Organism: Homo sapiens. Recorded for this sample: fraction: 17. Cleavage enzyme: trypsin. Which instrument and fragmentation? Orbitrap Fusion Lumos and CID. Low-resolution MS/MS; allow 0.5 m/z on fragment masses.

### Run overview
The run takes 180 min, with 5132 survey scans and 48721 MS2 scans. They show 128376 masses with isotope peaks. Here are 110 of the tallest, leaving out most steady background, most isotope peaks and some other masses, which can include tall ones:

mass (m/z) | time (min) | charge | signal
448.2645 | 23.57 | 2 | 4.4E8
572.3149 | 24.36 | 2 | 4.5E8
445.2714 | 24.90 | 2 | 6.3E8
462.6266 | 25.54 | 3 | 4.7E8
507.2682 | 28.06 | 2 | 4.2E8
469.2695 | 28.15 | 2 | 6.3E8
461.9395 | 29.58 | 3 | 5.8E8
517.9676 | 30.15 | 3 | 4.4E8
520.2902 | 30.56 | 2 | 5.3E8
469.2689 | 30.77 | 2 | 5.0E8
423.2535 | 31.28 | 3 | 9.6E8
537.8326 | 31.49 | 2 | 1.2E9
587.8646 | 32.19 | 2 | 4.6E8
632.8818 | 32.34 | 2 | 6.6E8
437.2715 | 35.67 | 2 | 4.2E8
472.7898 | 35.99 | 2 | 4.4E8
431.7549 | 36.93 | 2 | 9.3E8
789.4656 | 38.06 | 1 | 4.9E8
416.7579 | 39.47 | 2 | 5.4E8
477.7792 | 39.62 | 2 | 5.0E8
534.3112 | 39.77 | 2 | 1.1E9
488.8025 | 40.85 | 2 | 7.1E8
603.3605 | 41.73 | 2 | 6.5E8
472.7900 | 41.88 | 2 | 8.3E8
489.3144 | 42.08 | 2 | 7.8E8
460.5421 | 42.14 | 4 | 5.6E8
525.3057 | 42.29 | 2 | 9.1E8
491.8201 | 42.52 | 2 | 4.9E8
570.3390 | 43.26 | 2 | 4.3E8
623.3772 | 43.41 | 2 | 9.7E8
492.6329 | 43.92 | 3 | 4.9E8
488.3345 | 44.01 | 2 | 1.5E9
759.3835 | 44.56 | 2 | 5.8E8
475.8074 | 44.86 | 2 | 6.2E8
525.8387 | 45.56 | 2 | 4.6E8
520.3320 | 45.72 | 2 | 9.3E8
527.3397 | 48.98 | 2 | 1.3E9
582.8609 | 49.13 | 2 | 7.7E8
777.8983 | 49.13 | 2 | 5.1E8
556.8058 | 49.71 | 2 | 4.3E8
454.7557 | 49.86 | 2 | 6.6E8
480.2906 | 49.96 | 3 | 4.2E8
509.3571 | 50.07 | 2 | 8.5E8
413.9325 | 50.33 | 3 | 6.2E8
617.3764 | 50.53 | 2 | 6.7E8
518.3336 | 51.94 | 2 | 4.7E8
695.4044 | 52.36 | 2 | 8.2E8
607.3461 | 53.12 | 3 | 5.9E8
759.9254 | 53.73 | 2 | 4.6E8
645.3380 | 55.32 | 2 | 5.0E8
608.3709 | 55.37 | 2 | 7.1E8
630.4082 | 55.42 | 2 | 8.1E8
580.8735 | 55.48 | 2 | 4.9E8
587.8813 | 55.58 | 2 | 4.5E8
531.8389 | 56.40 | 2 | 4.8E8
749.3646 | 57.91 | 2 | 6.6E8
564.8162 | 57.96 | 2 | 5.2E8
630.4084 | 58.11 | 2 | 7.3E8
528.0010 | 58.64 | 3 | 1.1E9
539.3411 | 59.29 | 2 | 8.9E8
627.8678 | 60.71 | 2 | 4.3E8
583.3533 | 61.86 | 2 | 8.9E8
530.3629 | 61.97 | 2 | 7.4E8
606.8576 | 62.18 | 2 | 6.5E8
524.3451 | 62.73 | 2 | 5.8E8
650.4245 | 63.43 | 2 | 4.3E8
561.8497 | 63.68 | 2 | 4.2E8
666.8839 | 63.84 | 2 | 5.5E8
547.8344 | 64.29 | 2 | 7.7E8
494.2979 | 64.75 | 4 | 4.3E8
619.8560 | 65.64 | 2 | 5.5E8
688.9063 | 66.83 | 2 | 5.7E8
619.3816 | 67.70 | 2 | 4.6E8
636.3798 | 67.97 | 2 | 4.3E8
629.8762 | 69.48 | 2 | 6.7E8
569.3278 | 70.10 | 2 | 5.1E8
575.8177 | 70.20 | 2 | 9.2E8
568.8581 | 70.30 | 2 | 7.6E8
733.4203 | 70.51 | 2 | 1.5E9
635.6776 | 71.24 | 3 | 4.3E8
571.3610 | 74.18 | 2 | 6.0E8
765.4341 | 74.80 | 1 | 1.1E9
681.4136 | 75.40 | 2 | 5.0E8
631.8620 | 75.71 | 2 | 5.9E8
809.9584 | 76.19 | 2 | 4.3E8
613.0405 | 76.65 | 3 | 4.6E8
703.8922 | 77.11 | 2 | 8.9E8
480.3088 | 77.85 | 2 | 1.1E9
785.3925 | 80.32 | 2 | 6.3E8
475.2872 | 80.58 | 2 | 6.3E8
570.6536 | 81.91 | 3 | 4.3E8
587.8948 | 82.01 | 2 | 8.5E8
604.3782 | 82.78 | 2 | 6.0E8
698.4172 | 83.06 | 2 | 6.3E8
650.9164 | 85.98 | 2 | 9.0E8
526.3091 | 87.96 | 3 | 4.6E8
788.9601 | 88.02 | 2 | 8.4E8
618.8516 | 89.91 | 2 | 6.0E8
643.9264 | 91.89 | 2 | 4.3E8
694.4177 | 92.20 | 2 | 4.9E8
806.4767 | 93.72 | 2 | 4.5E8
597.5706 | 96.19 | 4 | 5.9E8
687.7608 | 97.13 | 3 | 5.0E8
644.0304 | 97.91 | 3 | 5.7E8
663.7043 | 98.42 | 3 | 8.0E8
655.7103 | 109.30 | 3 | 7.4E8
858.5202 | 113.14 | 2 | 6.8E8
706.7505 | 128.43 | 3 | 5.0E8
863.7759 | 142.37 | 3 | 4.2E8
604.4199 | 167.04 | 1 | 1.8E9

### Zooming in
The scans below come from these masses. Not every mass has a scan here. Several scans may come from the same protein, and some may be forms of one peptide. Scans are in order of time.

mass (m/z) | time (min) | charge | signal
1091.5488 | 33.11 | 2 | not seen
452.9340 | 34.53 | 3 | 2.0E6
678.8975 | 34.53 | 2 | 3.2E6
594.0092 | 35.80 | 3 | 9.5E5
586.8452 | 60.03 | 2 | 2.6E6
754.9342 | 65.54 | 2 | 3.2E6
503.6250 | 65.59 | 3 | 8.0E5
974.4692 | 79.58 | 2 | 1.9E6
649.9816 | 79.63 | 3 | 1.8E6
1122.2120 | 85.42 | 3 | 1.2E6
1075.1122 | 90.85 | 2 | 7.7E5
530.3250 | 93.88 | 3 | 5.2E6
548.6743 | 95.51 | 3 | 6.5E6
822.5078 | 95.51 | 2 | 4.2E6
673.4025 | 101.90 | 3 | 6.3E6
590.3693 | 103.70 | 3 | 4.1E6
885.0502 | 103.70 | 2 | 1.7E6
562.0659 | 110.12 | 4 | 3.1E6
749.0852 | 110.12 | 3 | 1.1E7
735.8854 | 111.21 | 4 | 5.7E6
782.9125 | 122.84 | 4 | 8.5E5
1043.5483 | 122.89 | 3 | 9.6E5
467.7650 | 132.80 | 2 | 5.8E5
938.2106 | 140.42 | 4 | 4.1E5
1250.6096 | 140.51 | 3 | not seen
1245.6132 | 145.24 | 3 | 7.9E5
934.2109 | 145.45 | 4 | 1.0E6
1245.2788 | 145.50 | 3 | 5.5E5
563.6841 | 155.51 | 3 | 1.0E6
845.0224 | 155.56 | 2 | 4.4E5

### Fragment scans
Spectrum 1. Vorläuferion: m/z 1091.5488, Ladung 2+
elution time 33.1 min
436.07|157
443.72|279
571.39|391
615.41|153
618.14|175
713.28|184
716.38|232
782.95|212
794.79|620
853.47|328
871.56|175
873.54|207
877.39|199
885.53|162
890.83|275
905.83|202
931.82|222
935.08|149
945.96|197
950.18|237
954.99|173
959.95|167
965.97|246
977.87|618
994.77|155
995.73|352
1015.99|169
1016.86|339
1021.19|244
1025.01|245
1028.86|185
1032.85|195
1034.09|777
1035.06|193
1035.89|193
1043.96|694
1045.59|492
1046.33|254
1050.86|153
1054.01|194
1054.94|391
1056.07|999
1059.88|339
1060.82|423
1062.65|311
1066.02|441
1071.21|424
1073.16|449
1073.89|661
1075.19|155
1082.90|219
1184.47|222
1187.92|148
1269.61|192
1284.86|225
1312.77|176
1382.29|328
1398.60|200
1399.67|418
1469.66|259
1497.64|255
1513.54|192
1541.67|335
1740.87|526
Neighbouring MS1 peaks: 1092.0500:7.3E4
Explained peaks:
571.39: y7 or b5
713.28: b7
853.47: b9-H2O
871.56: b9
877.39: y25++
1082.90: precursor-H2O++
1184.47: b14
1398.60: y20
1469.66: y21
What it could be:
  (tmt)-GAAAAAAASGAAGGGGGGAGAGAPGGGR, probability 0.90

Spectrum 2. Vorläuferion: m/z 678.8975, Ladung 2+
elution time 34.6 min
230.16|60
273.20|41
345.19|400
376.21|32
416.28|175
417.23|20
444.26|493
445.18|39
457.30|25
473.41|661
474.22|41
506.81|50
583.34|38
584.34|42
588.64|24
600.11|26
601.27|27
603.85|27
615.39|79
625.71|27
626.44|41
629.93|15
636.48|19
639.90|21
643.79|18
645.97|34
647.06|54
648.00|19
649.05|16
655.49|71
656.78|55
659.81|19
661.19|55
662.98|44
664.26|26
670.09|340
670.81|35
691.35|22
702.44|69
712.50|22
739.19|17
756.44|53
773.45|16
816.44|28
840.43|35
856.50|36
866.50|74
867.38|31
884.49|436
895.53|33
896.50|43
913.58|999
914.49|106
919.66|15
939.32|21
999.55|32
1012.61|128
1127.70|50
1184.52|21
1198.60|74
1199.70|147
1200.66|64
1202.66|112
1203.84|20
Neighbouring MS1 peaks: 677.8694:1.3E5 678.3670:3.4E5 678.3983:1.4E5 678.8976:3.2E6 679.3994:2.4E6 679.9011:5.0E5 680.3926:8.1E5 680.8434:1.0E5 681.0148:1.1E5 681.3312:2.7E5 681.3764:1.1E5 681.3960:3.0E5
Explained peaks:
345.19: b1
376.21: y1
416.28: a2
444.26: b2
445.18: b2 M+1
457.30: y6++
473.41: y2
474.22: y2 M+1
506.81: y7++
583.34: y3-H2O
584.34: y3-NH3
601.27: y3
655.49: b4
670.09: precursor-H2O++
702.44: y4
756.44: b5
816.44: y5
856.50: a6
866.50: b6-H2O
884.49: b6
895.53: y6-H2O
896.50: y6-NH3
913.58: y6
914.49: y6 M+1
1012.61: y7
What it could be:
  (tmt)-DVPNTQPK(tmt), probability 0.99

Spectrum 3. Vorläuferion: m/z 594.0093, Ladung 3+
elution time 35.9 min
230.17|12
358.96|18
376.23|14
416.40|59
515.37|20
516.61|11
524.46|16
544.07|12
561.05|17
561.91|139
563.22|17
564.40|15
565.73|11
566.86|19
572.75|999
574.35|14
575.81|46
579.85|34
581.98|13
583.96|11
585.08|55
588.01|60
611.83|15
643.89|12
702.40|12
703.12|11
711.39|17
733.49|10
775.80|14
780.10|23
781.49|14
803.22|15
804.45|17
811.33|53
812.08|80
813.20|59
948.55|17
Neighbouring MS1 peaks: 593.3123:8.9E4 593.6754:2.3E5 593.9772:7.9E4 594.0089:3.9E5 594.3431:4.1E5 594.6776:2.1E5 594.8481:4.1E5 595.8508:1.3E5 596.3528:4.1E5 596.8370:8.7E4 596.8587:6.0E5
Explained peaks:
579.85: b6++
588.01: precursor-H2O+++
What it could be:
  (tmt)-EK(tmt)PSEEM(ox)VK(tmt), probability 0.90

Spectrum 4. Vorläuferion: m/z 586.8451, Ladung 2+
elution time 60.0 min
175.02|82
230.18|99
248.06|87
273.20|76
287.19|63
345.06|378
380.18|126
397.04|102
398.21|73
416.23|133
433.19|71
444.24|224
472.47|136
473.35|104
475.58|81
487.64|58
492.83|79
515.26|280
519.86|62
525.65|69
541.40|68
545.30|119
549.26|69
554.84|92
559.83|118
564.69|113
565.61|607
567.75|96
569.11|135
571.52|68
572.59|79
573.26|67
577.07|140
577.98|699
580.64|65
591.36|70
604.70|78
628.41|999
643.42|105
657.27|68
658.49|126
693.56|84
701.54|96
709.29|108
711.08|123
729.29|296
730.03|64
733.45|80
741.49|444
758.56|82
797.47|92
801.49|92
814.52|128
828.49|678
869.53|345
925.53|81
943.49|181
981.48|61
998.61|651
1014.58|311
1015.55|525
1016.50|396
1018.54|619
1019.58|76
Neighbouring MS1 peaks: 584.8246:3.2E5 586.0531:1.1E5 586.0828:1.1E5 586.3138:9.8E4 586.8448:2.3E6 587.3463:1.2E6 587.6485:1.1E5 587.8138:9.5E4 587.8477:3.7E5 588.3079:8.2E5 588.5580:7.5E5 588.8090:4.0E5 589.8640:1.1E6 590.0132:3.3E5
Explained peaks:
175.02: y1
273.20: y4++
287.19: y2-NH3
345.06: b1
416.23: a2
444.24: b2
515.26: b3
545.30: y4
577.98: precursor-H2O++
628.41: b4
658.49: y5
729.29: y6
741.49: b5
828.49: y7
869.53: b6
981.48: b7-NH3
998.61: b7
What it could be:
  (tmt)-DVALLQER, probability 0.85
  (tmt)-DVAILQER, probability 0.10
The sequence fits with Ile and with Leu.

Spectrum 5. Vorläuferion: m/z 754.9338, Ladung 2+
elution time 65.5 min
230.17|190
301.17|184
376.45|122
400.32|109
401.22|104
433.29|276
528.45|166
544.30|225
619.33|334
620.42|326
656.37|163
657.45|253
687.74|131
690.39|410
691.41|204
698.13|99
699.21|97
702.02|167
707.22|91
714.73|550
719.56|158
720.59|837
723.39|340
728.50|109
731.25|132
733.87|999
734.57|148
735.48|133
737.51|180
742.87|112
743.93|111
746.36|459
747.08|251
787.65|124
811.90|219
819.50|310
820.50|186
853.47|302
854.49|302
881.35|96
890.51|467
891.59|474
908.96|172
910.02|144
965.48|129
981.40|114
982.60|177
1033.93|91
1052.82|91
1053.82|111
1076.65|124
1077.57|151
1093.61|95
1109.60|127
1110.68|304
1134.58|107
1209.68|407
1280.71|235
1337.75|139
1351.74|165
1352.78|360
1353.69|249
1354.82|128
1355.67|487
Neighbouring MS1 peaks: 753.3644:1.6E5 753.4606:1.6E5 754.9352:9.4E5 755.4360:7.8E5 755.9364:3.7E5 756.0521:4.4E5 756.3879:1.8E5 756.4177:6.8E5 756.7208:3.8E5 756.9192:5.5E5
Explained peaks:
301.17: b1
400.32: b2
433.29: y2
528.45: b3
619.33: y3
656.37: b4
690.39: y4
691.41: y4 M+1
746.36: precursor-H2O++
819.50: b5
820.50: b5 M+1
853.47: y5
890.51: b6
981.40: y6
1076.65: b7
1109.60: y7
What it could be:
  (tmt)-AVQQYAWGK(tmt), probability 0.99

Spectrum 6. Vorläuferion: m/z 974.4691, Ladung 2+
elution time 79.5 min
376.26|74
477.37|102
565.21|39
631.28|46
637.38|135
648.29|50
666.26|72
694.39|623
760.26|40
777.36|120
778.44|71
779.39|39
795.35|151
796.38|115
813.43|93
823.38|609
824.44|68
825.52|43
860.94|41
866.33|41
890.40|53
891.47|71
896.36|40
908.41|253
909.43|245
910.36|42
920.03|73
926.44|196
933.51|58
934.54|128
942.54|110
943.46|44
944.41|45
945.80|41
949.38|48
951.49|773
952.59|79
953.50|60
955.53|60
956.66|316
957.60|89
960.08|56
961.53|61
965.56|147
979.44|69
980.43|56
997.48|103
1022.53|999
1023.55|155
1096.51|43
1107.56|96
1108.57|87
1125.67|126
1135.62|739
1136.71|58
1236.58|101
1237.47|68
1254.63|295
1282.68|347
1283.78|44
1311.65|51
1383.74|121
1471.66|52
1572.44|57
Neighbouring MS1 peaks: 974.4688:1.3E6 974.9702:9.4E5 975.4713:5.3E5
Explained peaks:
376.26: y1
477.37: y2
565.21: b5
637.38: y3
648.29: b6-H2O
666.26: b6
694.39: y4
795.35: b7-H2O
813.43: b7
823.38: y5
824.44: y5 M+1
908.41: b8-H2O
926.44: b8
933.51: y6-H2O
934.54: y6-NH3
951.49: y6
952.59: y6 M+1
965.56: precursor-H2O++
979.44: b9-H2O
997.48: b9
1022.53: y7
1023.55: y7 M+1
1107.56: b10-H2O
1125.67: b10
1135.62: y8
1136.71: y8 M+1
1236.58: b11-H2O
1254.63: b11
1282.68: y9
1283.78: y9 M+1
1311.65: b12
1383.74: y10
1471.66: b13
What it could be:
  TSDFNTFLAQEGC(cam)TK(tmt), probability 0.99

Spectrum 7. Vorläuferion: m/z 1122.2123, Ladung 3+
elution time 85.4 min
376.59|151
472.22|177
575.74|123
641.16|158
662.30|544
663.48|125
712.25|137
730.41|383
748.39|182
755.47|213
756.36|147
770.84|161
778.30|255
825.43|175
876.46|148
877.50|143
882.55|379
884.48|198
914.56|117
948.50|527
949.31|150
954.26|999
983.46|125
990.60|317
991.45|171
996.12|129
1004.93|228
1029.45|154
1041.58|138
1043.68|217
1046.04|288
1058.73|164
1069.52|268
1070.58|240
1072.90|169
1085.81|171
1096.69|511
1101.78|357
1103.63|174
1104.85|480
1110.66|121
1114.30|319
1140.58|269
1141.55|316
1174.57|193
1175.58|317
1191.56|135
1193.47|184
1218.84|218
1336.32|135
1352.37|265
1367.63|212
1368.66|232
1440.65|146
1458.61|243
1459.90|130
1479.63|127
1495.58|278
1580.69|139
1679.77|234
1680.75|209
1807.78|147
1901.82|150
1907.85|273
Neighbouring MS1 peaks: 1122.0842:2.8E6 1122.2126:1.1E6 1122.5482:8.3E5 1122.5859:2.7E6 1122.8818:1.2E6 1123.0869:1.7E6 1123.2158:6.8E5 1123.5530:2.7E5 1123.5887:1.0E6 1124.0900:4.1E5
Explained peaks:
641.16: b4
662.30: y4
663.48: y4 M+1
825.43: y5
882.55: y6
914.56: b6
948.50: y16-H2O++
954.26: b15++
983.46: y7
1004.93: b16++
1029.45: b7
1043.68: y18++
1046.04: b17-H2O++
1096.69: b18-H2O++
1174.57: b8-H2O
1175.58: b8-NH3
1191.56: b20++
1352.37: b23++
1440.65: y12-H2O
1458.61: y12
1495.58: b26++
1580.69: b12
1679.77: b13
1680.75: b13 M+1
1807.78: b14
What it could be:
  (tmt)-SPVQC(cam)IDYSGDEVQVTTTDGTGYSAQK(tmt), probability 0.99

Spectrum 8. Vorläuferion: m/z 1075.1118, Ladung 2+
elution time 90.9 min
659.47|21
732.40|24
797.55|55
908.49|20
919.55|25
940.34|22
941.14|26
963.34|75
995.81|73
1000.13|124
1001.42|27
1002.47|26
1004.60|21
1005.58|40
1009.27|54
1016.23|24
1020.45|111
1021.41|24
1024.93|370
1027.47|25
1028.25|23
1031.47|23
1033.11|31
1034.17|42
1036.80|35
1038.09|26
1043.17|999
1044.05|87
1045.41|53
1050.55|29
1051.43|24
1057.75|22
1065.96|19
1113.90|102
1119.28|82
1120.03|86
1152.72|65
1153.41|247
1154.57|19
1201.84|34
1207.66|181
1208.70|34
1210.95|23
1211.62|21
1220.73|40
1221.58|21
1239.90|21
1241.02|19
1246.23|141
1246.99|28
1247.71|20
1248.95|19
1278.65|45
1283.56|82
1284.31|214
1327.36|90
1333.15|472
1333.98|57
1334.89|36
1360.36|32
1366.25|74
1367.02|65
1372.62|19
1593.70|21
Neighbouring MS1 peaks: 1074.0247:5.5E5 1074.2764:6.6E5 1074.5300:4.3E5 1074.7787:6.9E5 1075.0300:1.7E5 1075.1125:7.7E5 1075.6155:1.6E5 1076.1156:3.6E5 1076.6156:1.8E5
Explained peaks:
1027.47: b5-H2O
What it could be:
  (tmt)-K(tmt)SEIEYYAM(ox)LAK(tmt), probability 0.60

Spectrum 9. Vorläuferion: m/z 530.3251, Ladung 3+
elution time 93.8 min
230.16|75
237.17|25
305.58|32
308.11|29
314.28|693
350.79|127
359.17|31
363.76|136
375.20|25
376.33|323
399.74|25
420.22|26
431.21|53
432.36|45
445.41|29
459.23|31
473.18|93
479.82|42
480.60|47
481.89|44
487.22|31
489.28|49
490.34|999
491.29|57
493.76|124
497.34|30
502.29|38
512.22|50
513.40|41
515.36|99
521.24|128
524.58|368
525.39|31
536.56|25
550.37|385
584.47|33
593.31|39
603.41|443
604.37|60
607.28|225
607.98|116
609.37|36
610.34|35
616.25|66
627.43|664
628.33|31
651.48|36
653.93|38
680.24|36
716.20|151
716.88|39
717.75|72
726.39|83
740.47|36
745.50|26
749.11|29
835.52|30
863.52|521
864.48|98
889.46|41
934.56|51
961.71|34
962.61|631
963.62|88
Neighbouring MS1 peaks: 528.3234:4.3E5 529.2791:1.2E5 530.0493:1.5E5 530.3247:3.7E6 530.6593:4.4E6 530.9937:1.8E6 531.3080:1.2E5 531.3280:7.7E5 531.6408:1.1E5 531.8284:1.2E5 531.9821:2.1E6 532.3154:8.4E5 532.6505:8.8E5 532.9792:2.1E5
Explained peaks:
314.28: y3++
350.79: b4++
363.76: y4++
376.33: y1
445.41: y5++
481.89: b6++
490.34: y2 or b2
493.76: y6++
524.58: precursor-H2O+++
550.37: y7++ or b7++
603.41: b3
604.37: b3 M+1
607.28: b8++ or y8++
609.37: y3-H2O
627.43: y3
628.33: y3 M+1
726.39: y4
863.52: b5
864.48: b5 M+1
889.46: y5
962.61: b6
963.62: b6 M+1
What it could be:
  (tmt)-FLLPYVHNK(tmt), probability 0.99

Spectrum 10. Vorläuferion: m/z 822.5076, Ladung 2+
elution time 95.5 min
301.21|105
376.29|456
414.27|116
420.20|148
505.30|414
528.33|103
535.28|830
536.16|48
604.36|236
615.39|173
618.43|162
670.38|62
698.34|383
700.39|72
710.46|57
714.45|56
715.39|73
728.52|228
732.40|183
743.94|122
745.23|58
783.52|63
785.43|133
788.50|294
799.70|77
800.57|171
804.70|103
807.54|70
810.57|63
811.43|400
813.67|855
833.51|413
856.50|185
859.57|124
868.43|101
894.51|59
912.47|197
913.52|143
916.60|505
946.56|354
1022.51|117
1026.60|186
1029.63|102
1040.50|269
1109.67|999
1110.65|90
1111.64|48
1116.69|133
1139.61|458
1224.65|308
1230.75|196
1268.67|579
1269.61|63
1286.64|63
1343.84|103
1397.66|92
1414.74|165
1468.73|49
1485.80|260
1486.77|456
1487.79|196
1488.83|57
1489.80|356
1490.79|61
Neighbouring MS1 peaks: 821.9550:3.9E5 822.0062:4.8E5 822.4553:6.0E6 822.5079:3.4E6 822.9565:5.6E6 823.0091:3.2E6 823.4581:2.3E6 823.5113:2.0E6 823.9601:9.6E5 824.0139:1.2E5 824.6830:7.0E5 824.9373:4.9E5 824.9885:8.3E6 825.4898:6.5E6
Explained peaks:
301.21: b1
376.29: y1
414.27: b2
505.30: y2
528.33: b3
615.39: b4
618.43: y3
700.39: a5
710.46: b5-H2O
714.45: y4-NH3
728.52: b5
785.43: b6
788.50: y5
813.67: precursor-H2O++
856.50: b7
859.57: y6
916.60: y7
1026.60: b9
1029.63: y8
1116.69: y9
1139.61: b10
1230.75: y10
1268.67: b11
1269.61: b11 M+1
1343.84: y11
What it could be:
  (tmt)-AINSLGAGIIEK(tmt), probability 0.99

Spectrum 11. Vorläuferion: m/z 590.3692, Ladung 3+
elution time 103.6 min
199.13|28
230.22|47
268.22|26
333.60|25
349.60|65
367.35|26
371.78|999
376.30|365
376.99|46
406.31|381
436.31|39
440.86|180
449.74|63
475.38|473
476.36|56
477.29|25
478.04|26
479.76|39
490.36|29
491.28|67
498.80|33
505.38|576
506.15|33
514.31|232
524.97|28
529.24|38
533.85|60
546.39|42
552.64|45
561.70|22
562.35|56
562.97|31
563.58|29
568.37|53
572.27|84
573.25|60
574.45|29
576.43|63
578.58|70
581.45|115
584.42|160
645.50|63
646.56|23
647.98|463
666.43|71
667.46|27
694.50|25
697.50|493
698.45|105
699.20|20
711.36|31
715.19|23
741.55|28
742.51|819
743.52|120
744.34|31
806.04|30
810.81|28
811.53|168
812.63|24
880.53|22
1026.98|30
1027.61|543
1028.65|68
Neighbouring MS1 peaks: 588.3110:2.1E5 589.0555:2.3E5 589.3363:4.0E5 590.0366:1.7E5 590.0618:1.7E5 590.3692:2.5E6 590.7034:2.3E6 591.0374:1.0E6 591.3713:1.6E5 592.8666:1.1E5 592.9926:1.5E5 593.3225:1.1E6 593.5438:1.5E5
Explained peaks:
371.78: y5++
376.30: y1
406.31: b6++
436.31: y6++
440.86: b7-H2O++
475.38: y2
476.36: y2 M+1
479.76: y7++
505.38: b8-H2O++
514.31: b8++
562.97: b9++
568.37: b4-NH3
645.50: y4
646.56: y4 M+1
647.98: b11++
697.50: b12++
742.51: y5
743.52: y5 M+1
811.53: b6
812.63: b6 M+1
880.53: b7-H2O
1027.61: b8
1028.65: b8 M+1
What it could be:
  (tmt)-AGNILLSEPGLVK(tmt), probability 0.99

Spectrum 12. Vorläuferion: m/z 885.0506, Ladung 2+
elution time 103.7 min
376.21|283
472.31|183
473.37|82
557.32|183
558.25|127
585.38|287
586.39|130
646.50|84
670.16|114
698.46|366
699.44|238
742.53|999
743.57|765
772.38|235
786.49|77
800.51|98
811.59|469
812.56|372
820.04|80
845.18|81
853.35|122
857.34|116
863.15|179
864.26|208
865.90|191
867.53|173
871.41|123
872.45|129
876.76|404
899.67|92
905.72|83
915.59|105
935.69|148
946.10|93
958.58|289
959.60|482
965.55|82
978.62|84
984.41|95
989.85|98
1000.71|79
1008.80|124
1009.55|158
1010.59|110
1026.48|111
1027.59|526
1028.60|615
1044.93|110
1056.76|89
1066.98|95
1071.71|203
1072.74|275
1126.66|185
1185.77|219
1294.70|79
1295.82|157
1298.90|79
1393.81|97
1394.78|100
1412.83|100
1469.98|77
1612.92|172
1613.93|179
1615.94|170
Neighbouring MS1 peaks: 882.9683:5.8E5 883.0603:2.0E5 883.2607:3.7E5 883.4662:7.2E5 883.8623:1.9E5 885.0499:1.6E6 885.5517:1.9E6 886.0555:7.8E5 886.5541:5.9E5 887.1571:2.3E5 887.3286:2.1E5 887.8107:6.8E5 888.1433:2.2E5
Same neutral mass as scan 11, in a different charge state and at about the same time. The peaks in common include scan 11's b6, b8, y1 and y5.
Explained peaks:
376.21: y1
472.31: b3
557.32: a4
585.38: b4
586.39: b4 M+1
698.46: b5
742.53: y5
811.59: b6
958.58: y7
1009.55: b8-H2O
1027.59: b8
1071.71: y8
1294.70: b11
1393.81: b12
What it could be:
  (tmt)-AGNILLSEPGLVK(tmt), probability 0.99

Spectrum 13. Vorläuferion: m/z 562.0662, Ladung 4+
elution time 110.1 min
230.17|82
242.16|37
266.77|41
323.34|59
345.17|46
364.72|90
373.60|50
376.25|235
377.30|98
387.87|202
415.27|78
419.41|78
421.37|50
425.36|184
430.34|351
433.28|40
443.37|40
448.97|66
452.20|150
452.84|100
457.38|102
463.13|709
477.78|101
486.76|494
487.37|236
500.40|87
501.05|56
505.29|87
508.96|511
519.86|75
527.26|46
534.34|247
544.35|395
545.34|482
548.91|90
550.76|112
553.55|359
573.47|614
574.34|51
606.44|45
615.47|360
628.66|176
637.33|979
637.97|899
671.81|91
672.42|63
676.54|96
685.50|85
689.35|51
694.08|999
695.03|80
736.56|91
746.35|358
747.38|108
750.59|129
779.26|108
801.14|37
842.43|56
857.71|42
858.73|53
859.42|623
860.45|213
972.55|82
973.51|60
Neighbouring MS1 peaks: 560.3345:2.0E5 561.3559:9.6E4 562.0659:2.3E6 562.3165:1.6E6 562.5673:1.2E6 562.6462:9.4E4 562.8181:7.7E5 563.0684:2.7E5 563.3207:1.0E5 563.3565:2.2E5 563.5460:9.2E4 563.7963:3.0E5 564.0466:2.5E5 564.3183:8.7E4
Explained peaks:
266.77: y2++
323.34: y3++
376.25: y1
387.87: y4++
425.36: y8+++
452.20: y5++
463.13: y9+++
477.78: b7-H2O++
486.76: b7++
508.96: y6++
548.91: y12+++
550.76: b8++
573.47: y7++
606.44: b9-H2O++
615.47: b9++
637.33: y8++
671.81: b10++
689.35: b4
694.08: y9++
736.56: b11++
746.35: b5
747.38: b5 M+1
750.59: y10++
779.26: y11++
801.14: b12++
842.43: b6-NH3
857.71: b13++
859.42: b6
860.45: b6 M+1
972.55: b7
973.51: b7 M+1
What it could be:
  (tmt)-EENSGLLQELEELRK(tmt), probability 0.99

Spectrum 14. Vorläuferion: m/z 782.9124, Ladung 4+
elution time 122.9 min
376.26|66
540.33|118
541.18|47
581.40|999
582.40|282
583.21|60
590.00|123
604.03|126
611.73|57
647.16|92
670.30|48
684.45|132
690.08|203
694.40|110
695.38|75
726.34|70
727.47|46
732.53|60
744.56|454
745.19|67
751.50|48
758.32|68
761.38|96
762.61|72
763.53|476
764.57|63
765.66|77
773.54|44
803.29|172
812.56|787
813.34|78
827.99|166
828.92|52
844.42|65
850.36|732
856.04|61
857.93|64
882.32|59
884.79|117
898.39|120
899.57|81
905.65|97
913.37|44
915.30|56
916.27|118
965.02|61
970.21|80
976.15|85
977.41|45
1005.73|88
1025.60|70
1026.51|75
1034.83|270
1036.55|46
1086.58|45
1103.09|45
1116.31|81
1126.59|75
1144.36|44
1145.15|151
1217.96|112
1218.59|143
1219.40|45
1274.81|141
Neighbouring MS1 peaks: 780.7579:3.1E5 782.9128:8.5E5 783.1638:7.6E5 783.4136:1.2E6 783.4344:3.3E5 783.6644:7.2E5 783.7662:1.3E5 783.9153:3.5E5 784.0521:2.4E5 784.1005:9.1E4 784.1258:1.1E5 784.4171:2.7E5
Explained peaks:
540.33: b3-H2O or b7++
581.40: y5
582.40: y5 M+1
590.00: b8++
694.40: y6
898.39: y8 or b6-H2O
905.65: b11++
916.27: b6
976.15: y14++
1034.83: b13++
1116.31: b14++
1218.59: b16++
1274.81: b17++
What it could be:
  (tmt)-QAEVQMYVC(cam)NK(tmt)EEYGFLPVPLR, probability 0.99

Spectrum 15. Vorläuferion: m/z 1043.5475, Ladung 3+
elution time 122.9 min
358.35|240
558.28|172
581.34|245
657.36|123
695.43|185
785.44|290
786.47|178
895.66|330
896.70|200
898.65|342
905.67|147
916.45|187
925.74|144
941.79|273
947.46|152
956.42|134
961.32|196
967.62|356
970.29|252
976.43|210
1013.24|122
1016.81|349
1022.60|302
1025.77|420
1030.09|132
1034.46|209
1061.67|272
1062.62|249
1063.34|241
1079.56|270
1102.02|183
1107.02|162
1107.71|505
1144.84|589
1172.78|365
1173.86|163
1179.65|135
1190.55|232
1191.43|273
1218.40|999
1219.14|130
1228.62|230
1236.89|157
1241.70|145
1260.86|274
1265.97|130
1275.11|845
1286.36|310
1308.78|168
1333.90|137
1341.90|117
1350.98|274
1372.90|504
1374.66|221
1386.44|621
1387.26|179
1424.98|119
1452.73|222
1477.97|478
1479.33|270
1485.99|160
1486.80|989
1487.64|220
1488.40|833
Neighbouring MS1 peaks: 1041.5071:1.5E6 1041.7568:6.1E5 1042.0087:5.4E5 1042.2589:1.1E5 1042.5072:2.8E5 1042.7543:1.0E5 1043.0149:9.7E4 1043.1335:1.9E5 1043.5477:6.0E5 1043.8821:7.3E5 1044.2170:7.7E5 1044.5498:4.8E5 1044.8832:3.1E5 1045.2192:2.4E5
The same neutral mass as scan 14, in a different charge state and at about the same time. The peaks in common include scan 14's b6, b11++, b13++, b16++, b17++, y5 and y14++.
Explained peaks:
358.35: b1
558.28: b3
581.34: y5
657.36: b4
785.44: b5
786.47: b5 M+1
898.65: y8
905.67: b11++
916.45: b6
970.29: b12++
976.43: y14++
1025.77: y15++
1034.46: b13++
1061.67: y9
1079.56: b7
1107.02: y16++ or b14-H2O++
1144.84: b15++
1172.78: y17++
1190.55: y10
1218.40: b16++
1236.89: y18++
1275.11: b17++
1286.36: y19++
1341.90: y20-H2O++
1350.98: y20++
1372.90: b19++
1386.44: y21++
1452.73: b10
1477.97: b21++
What it could be:
  (tmt)-QAEVQMYVC(cam)NK(tmt)EEYGFLPVPLR, probability 0.99

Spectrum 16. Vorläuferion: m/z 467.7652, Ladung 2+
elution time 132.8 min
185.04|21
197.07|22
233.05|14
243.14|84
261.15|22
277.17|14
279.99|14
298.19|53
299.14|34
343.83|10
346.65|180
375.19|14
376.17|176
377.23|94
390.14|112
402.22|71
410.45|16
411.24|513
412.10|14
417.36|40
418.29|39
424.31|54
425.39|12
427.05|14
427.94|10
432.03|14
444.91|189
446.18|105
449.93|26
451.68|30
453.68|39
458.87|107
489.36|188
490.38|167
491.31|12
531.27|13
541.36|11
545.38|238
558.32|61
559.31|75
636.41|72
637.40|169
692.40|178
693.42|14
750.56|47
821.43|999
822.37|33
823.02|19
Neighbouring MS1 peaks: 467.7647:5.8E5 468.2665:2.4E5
Explained peaks: none
What it could be: no peptide assigned

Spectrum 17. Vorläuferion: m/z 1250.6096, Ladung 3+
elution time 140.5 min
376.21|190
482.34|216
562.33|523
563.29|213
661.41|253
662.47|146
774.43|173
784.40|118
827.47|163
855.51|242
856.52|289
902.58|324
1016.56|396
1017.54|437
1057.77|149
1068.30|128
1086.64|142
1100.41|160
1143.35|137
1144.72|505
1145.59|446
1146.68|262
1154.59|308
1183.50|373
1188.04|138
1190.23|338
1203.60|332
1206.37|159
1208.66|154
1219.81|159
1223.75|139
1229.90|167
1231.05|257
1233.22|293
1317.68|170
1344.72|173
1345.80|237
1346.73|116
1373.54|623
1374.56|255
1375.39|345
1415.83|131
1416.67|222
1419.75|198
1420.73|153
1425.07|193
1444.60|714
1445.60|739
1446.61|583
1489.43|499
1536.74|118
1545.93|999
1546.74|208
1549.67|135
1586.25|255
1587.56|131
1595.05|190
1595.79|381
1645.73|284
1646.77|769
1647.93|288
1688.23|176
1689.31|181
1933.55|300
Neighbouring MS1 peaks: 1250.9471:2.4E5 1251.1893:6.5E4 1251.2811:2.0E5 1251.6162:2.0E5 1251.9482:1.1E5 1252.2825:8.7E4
Explained peaks:
376.21: y1
562.33: y2
563.29: y2 M+1
661.41: y3
774.43: y4
902.58: y5
1016.56: y6
1100.41: b7
1144.72: y7
1145.59: y7 M+1
1203.60: b18++
1344.72: y9
1373.54: b9
1374.56: b9 M+1
1415.83: y10
1425.07: b22++
1444.60: b10
1445.60: b10 M+1
1595.05: b25++
1688.23: b26++
What it could be:
  (tmt)-YM(ox)NC(cam)GQTC(cam)IAPDYILC(cam)EASLQNQIVWK(tmt), probability 0.90

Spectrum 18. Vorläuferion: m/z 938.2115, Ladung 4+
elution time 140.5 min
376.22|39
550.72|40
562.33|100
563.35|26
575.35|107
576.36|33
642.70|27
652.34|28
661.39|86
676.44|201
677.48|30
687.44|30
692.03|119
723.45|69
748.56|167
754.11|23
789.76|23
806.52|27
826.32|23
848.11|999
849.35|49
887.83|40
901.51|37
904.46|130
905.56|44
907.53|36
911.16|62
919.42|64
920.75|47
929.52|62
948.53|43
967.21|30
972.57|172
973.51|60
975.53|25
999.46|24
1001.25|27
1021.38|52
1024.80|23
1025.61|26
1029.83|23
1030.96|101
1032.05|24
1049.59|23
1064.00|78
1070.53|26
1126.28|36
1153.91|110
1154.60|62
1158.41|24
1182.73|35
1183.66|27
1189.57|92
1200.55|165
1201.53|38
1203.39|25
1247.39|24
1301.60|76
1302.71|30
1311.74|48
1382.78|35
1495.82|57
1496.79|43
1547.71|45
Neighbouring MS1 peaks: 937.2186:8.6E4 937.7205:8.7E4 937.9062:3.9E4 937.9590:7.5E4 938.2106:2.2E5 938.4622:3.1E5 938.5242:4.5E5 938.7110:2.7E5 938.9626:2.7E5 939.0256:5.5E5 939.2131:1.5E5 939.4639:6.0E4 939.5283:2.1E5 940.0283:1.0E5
Same neutral mass as scan 17, at another charge and at about the same time. Shared peaks include that scan's y1, y2 and y3.
Explained peaks:
376.22: y1
562.33: y2
563.35: y2 M+1
661.39: y3
999.46: b6
1153.91: y17++
1189.57: y18++
What it could be:
  (tmt)-YM(ox)NC(cam)GQTC(cam)IAPDYILC(cam)EASLQNQIVWK(tmt), probability 0.60

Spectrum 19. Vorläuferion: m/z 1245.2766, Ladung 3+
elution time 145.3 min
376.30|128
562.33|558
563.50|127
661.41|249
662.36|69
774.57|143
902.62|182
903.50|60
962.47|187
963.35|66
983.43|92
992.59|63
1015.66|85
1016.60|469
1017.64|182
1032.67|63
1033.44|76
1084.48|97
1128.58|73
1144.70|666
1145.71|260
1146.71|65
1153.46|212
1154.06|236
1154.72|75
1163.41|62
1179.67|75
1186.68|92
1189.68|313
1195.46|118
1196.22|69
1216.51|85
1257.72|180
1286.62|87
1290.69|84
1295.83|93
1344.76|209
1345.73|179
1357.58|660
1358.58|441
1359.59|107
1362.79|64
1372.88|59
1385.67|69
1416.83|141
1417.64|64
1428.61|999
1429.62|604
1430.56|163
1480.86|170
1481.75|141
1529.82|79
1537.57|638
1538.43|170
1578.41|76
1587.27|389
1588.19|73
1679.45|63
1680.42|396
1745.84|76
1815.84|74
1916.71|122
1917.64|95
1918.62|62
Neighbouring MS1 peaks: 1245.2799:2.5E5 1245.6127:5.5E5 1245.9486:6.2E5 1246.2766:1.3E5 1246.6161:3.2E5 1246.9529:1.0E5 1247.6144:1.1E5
Against scan 17, this peptide measures about 16.00 Da lighter. Recurring here: scan 17's y1, y2, y3, y4, y6, y7 and y9. Moved by the same mass, divided by the ion's charge: scan 17's b7 to 1084.48, b9 to 1357.58, b10 to 1428.61, b18++ to 1195.46, b22++ to 1416.83.
Explained peaks:
376.30: y1
562.33: y2
563.50: y2 M+1
661.41: y3
662.36: y3 M+1
774.57: y4
902.62: y5 or b13++
983.43: b6
1015.66: b15++
1016.60: y6
1017.64: y6 M+1
1084.48: b7
1144.70: y7
1145.71: y7 M+1
1154.06: y17++
1186.68: b18-H2O++
1195.46: b18++
1216.51: a8
1257.72: y8
1286.62: b20-H2O++
1295.83: b20++
1344.76: y9
1345.73: y9 M+1
1357.58: b9
1358.58: b9 M+1
1416.83: b22++
1428.61: b10
1429.62: b10 M+1
1480.86: b23++
1537.57: b24++
1916.71: b14
1917.64: b14 M+1
What it could be:
  (tmt)-YMNC(cam)GQTC(cam)IAPDYILC(cam)EASLQNQIVWK(tmt), probability 0.99

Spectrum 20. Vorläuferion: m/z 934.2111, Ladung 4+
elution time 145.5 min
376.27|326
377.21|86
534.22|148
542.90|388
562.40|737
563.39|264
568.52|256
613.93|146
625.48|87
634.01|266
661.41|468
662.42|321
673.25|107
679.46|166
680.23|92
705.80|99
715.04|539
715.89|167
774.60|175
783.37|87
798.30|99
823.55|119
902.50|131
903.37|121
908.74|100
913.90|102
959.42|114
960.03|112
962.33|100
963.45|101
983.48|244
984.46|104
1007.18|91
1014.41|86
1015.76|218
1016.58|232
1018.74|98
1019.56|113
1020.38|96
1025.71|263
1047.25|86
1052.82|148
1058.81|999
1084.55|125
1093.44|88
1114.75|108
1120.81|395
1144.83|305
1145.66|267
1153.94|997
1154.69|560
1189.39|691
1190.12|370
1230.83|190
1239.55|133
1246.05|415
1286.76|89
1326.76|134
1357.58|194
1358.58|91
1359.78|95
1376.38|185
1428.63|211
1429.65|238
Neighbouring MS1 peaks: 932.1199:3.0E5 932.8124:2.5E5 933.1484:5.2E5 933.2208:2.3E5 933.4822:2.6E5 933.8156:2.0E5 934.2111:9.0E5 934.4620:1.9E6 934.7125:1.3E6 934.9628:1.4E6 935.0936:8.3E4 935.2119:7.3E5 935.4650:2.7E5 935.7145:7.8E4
The same neutral mass as scan 19, in a different charge state and at about the same time. Recurring here: scan 19's b10, b15++, y1, y2, y3, y4, y6 and y17++.
Explained peaks:
376.27: y1
377.21: y1 M+1
542.90: b7++
562.40: y2
563.39: y2 M+1
661.41: y3
715.04: b10++
774.60: y4
798.30: b4
902.50: y5 or b13++
959.42: b14++
983.48: b6
984.46: b6 M+1
1015.76: b15++
1016.58: y6
1084.55: b7
1144.83: y7 or y17-H2O++
1153.94: y17++
1189.39: y18++
1246.05: y19++
1286.76: b20-H2O++
1326.76: y9-H2O
1357.58: b9
1358.58: b9 M+1
1359.78: b21++
1376.38: y21++
1428.63: b10
What it could be:
  (tmt)-YMNC(cam)GQTC(cam)IAPDYILC(cam)EASLQNQIVWK(tmt), probability 0.99

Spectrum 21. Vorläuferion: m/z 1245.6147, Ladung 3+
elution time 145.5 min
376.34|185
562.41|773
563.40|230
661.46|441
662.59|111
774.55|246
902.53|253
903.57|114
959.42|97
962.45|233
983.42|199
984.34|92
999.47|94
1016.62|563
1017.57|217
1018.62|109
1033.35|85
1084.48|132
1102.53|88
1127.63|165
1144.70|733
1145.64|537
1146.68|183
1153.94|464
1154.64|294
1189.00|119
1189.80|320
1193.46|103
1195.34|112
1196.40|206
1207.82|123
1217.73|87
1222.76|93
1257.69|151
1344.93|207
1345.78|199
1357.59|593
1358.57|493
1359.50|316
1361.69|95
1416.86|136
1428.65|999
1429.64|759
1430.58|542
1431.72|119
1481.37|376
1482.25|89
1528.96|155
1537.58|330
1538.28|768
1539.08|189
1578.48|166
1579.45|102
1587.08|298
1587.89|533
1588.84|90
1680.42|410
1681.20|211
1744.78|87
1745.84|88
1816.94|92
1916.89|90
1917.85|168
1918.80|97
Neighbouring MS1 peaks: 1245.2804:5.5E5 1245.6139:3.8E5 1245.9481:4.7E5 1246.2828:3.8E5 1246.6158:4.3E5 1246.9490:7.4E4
Explained peaks:
376.34: y1
562.41: y2
563.40: y2 M+1
661.46: y3
662.59: y3 M+1
774.55: y4
902.53: y5 or b13++
959.42: b14++
983.42: b6
984.34: b6 M+1
1016.62: y6
1017.57: y6 M+1
1084.48: b7
1127.63: y7-NH3
1144.70: y7
1145.64: y7 M+1
1153.94: y17++
1189.00: y18++
1257.69: y8
1344.93: y9
1345.78: y9 M+1
1357.59: b9
1358.57: b9 M+1
1416.86: b22++
1428.65: b10
1429.64: b10 M+1
1537.58: b24++
1587.08: b25++
1916.89: b14
What it could be:
  (tmt)-YMNC(cam)GQTC(cam)IAPDYILC(cam)EASLQNQIVWK(tmt) selected as M+1, probability 0.70
  (tmt)-YMNC(cam)GQTC(cam)IAPDYILC(cam)EASLQN(deam)QIVWK(tmt), probability 0.15
  (tmt)-YMNC(cam)GQTC(cam)IAPDYILC(cam)EASLQNQ(deam)IVWK(tmt), probability 0.05
The extra dalton could be deamidation or an isotope peak.

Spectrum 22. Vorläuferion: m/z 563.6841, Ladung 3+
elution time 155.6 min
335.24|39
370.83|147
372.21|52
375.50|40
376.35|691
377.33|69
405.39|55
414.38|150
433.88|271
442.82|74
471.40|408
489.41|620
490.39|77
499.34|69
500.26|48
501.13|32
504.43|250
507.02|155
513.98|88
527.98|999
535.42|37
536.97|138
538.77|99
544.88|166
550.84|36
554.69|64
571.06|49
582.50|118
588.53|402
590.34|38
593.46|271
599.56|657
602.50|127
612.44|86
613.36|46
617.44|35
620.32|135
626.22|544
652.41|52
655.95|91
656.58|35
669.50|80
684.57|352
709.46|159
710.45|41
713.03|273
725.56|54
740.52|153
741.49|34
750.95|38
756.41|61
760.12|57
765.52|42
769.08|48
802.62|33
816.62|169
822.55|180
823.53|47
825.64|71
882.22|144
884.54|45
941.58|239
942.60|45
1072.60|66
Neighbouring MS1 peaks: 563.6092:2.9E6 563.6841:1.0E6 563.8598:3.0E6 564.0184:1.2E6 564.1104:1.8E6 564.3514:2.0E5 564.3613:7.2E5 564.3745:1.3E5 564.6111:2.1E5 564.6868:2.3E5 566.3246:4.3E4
Explained peaks:
376.35: y1
414.38: a2
433.88: b6-H2O++
442.82: b6++
471.40: b7++
504.43: y2
527.98: b8-H2O++
536.97: b8++
593.46: b9++
599.56: y3-H2O
617.44: y3
884.54: b6
941.58: b7
942.60: b7 M+1
1072.60: b8
What it could be:
  (tmt)-VLESLIGMIQK(tmt), probability 0.90

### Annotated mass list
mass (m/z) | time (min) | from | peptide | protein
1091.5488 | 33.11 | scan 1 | (tmt)-GAAAAAAASGAAGGGGGGAGAGAPGGGR | INTS3
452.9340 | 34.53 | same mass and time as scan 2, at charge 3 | (tmt)-DVPNTQPK(tmt) | MAGED1
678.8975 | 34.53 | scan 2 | (tmt)-DVPNTQPK(tmt) | MAGED1
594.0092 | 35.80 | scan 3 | (tmt)-EK(tmt)PSEEM(ox)VK(tmt) | INTS3
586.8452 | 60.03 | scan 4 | (tmt)-DVALLQER | MAGED1 (or a close relative)
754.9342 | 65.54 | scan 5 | (tmt)-AVQQYAWGK(tmt) | MPI
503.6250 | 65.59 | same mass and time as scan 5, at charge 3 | (tmt)-AVQQYAWGK(tmt) | MPI
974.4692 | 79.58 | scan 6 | TSDFNTFLAQEGC(cam)TK(tmt) | CHORDC1
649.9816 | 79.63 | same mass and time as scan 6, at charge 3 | TSDFNTFLAQEGC(cam)TK(tmt) | CHORDC1
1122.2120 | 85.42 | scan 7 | (tmt)-SPVQC(cam)IDYSGDEVQVTTTDGTGYSAQK(tmt) | KDM1B
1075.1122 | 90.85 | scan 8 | (tmt)-K(tmt)SEIEYYAM(ox)LAK(tmt) (uncertain) | RPL30, if the peptide is right
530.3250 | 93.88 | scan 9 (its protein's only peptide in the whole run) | (tmt)-FLLPYVHNK(tmt) | PTAR1 (rests on one peptide)
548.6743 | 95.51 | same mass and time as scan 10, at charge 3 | (tmt)-AINSLGAGIIEK(tmt) | KDM1B
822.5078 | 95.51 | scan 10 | (tmt)-AINSLGAGIIEK(tmt) | KDM1B
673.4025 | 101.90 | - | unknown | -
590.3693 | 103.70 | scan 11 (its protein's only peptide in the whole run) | (tmt)-AGNILLSEPGLVK(tmt) | TAOK2 (rests on one peptide)
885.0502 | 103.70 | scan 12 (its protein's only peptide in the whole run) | (tmt)-AGNILLSEPGLVK(tmt) | TAOK2 (rests on one peptide)
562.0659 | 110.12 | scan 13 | (tmt)-EENSGLLQELEELRK(tmt) | CLIP1
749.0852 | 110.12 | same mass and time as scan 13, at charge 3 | (tmt)-EENSGLLQELEELRK(tmt) | CLIP1
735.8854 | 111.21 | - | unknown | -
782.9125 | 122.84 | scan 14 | (tmt)-QAEVQMYVC(cam)NK(tmt)EEYGFLPVPLR | COLGALT1
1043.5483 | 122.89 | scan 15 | (tmt)-QAEVQMYVC(cam)NK(tmt)EEYGFLPVPLR | COLGALT1
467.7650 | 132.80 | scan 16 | unknown | -
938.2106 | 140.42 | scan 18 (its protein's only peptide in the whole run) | (tmt)-YM(ox)NC(cam)GQTC(cam)IAPDYILC(cam)EASLQNQIVWK(tmt) (uncertain) | ALDH3A2, if the peptide is right (rests on one peptide)
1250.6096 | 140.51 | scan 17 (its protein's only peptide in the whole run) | (tmt)-YM(ox)NC(cam)GQTC(cam)IAPDYILC(cam)EASLQNQIVWK(tmt) | ALDH3A2 (rests on one peptide)
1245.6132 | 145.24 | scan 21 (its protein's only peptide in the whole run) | (tmt)-YMNC(cam)GQTC(cam)IAPDYILC(cam)EASLQNQIVWK(tmt) selected as M+1 (uncertain) | ALDH3A2 (rests on one peptide)
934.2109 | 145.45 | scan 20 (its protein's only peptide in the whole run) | (tmt)-YMNC(cam)GQTC(cam)IAPDYILC(cam)EASLQNQIVWK(tmt) | ALDH3A2 (rests on one peptide)
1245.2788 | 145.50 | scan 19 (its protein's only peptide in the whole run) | (tmt)-YMNC(cam)GQTC(cam)IAPDYILC(cam)EASLQNQIVWK(tmt) | ALDH3A2 (rests on one peptide)
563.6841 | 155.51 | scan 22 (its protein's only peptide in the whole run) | (tmt)-VLESLIGMIQK(tmt) | LTO1 (rests on one peptide)
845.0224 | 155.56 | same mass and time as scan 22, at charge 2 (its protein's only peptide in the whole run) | (tmt)-VLESLIGMIQK(tmt) | LTO1 (rests on one peptide)

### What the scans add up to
- Scans 1 and 3: 2 peptides of Integrator complex subunit 3 (INTS3, Q68E01). These scans cover residues 8-35 and 851-859 of its 1043 residues.
- Scans 2 and 4: 2 peptides of Melanoma-associated antigen D1 (MAGED1, Q9Y5V3). These scans cover residues 102-109 and 467-474 of its 778 residues. 1 of the peptides could also come from a close relative.
- Scans 7 and 10: 2 peptides of Lysine-specific histone demethylase 2 (KDM1B, Q8NB78). These scans cover residues 596-622 and 650-661 of its 822 residues.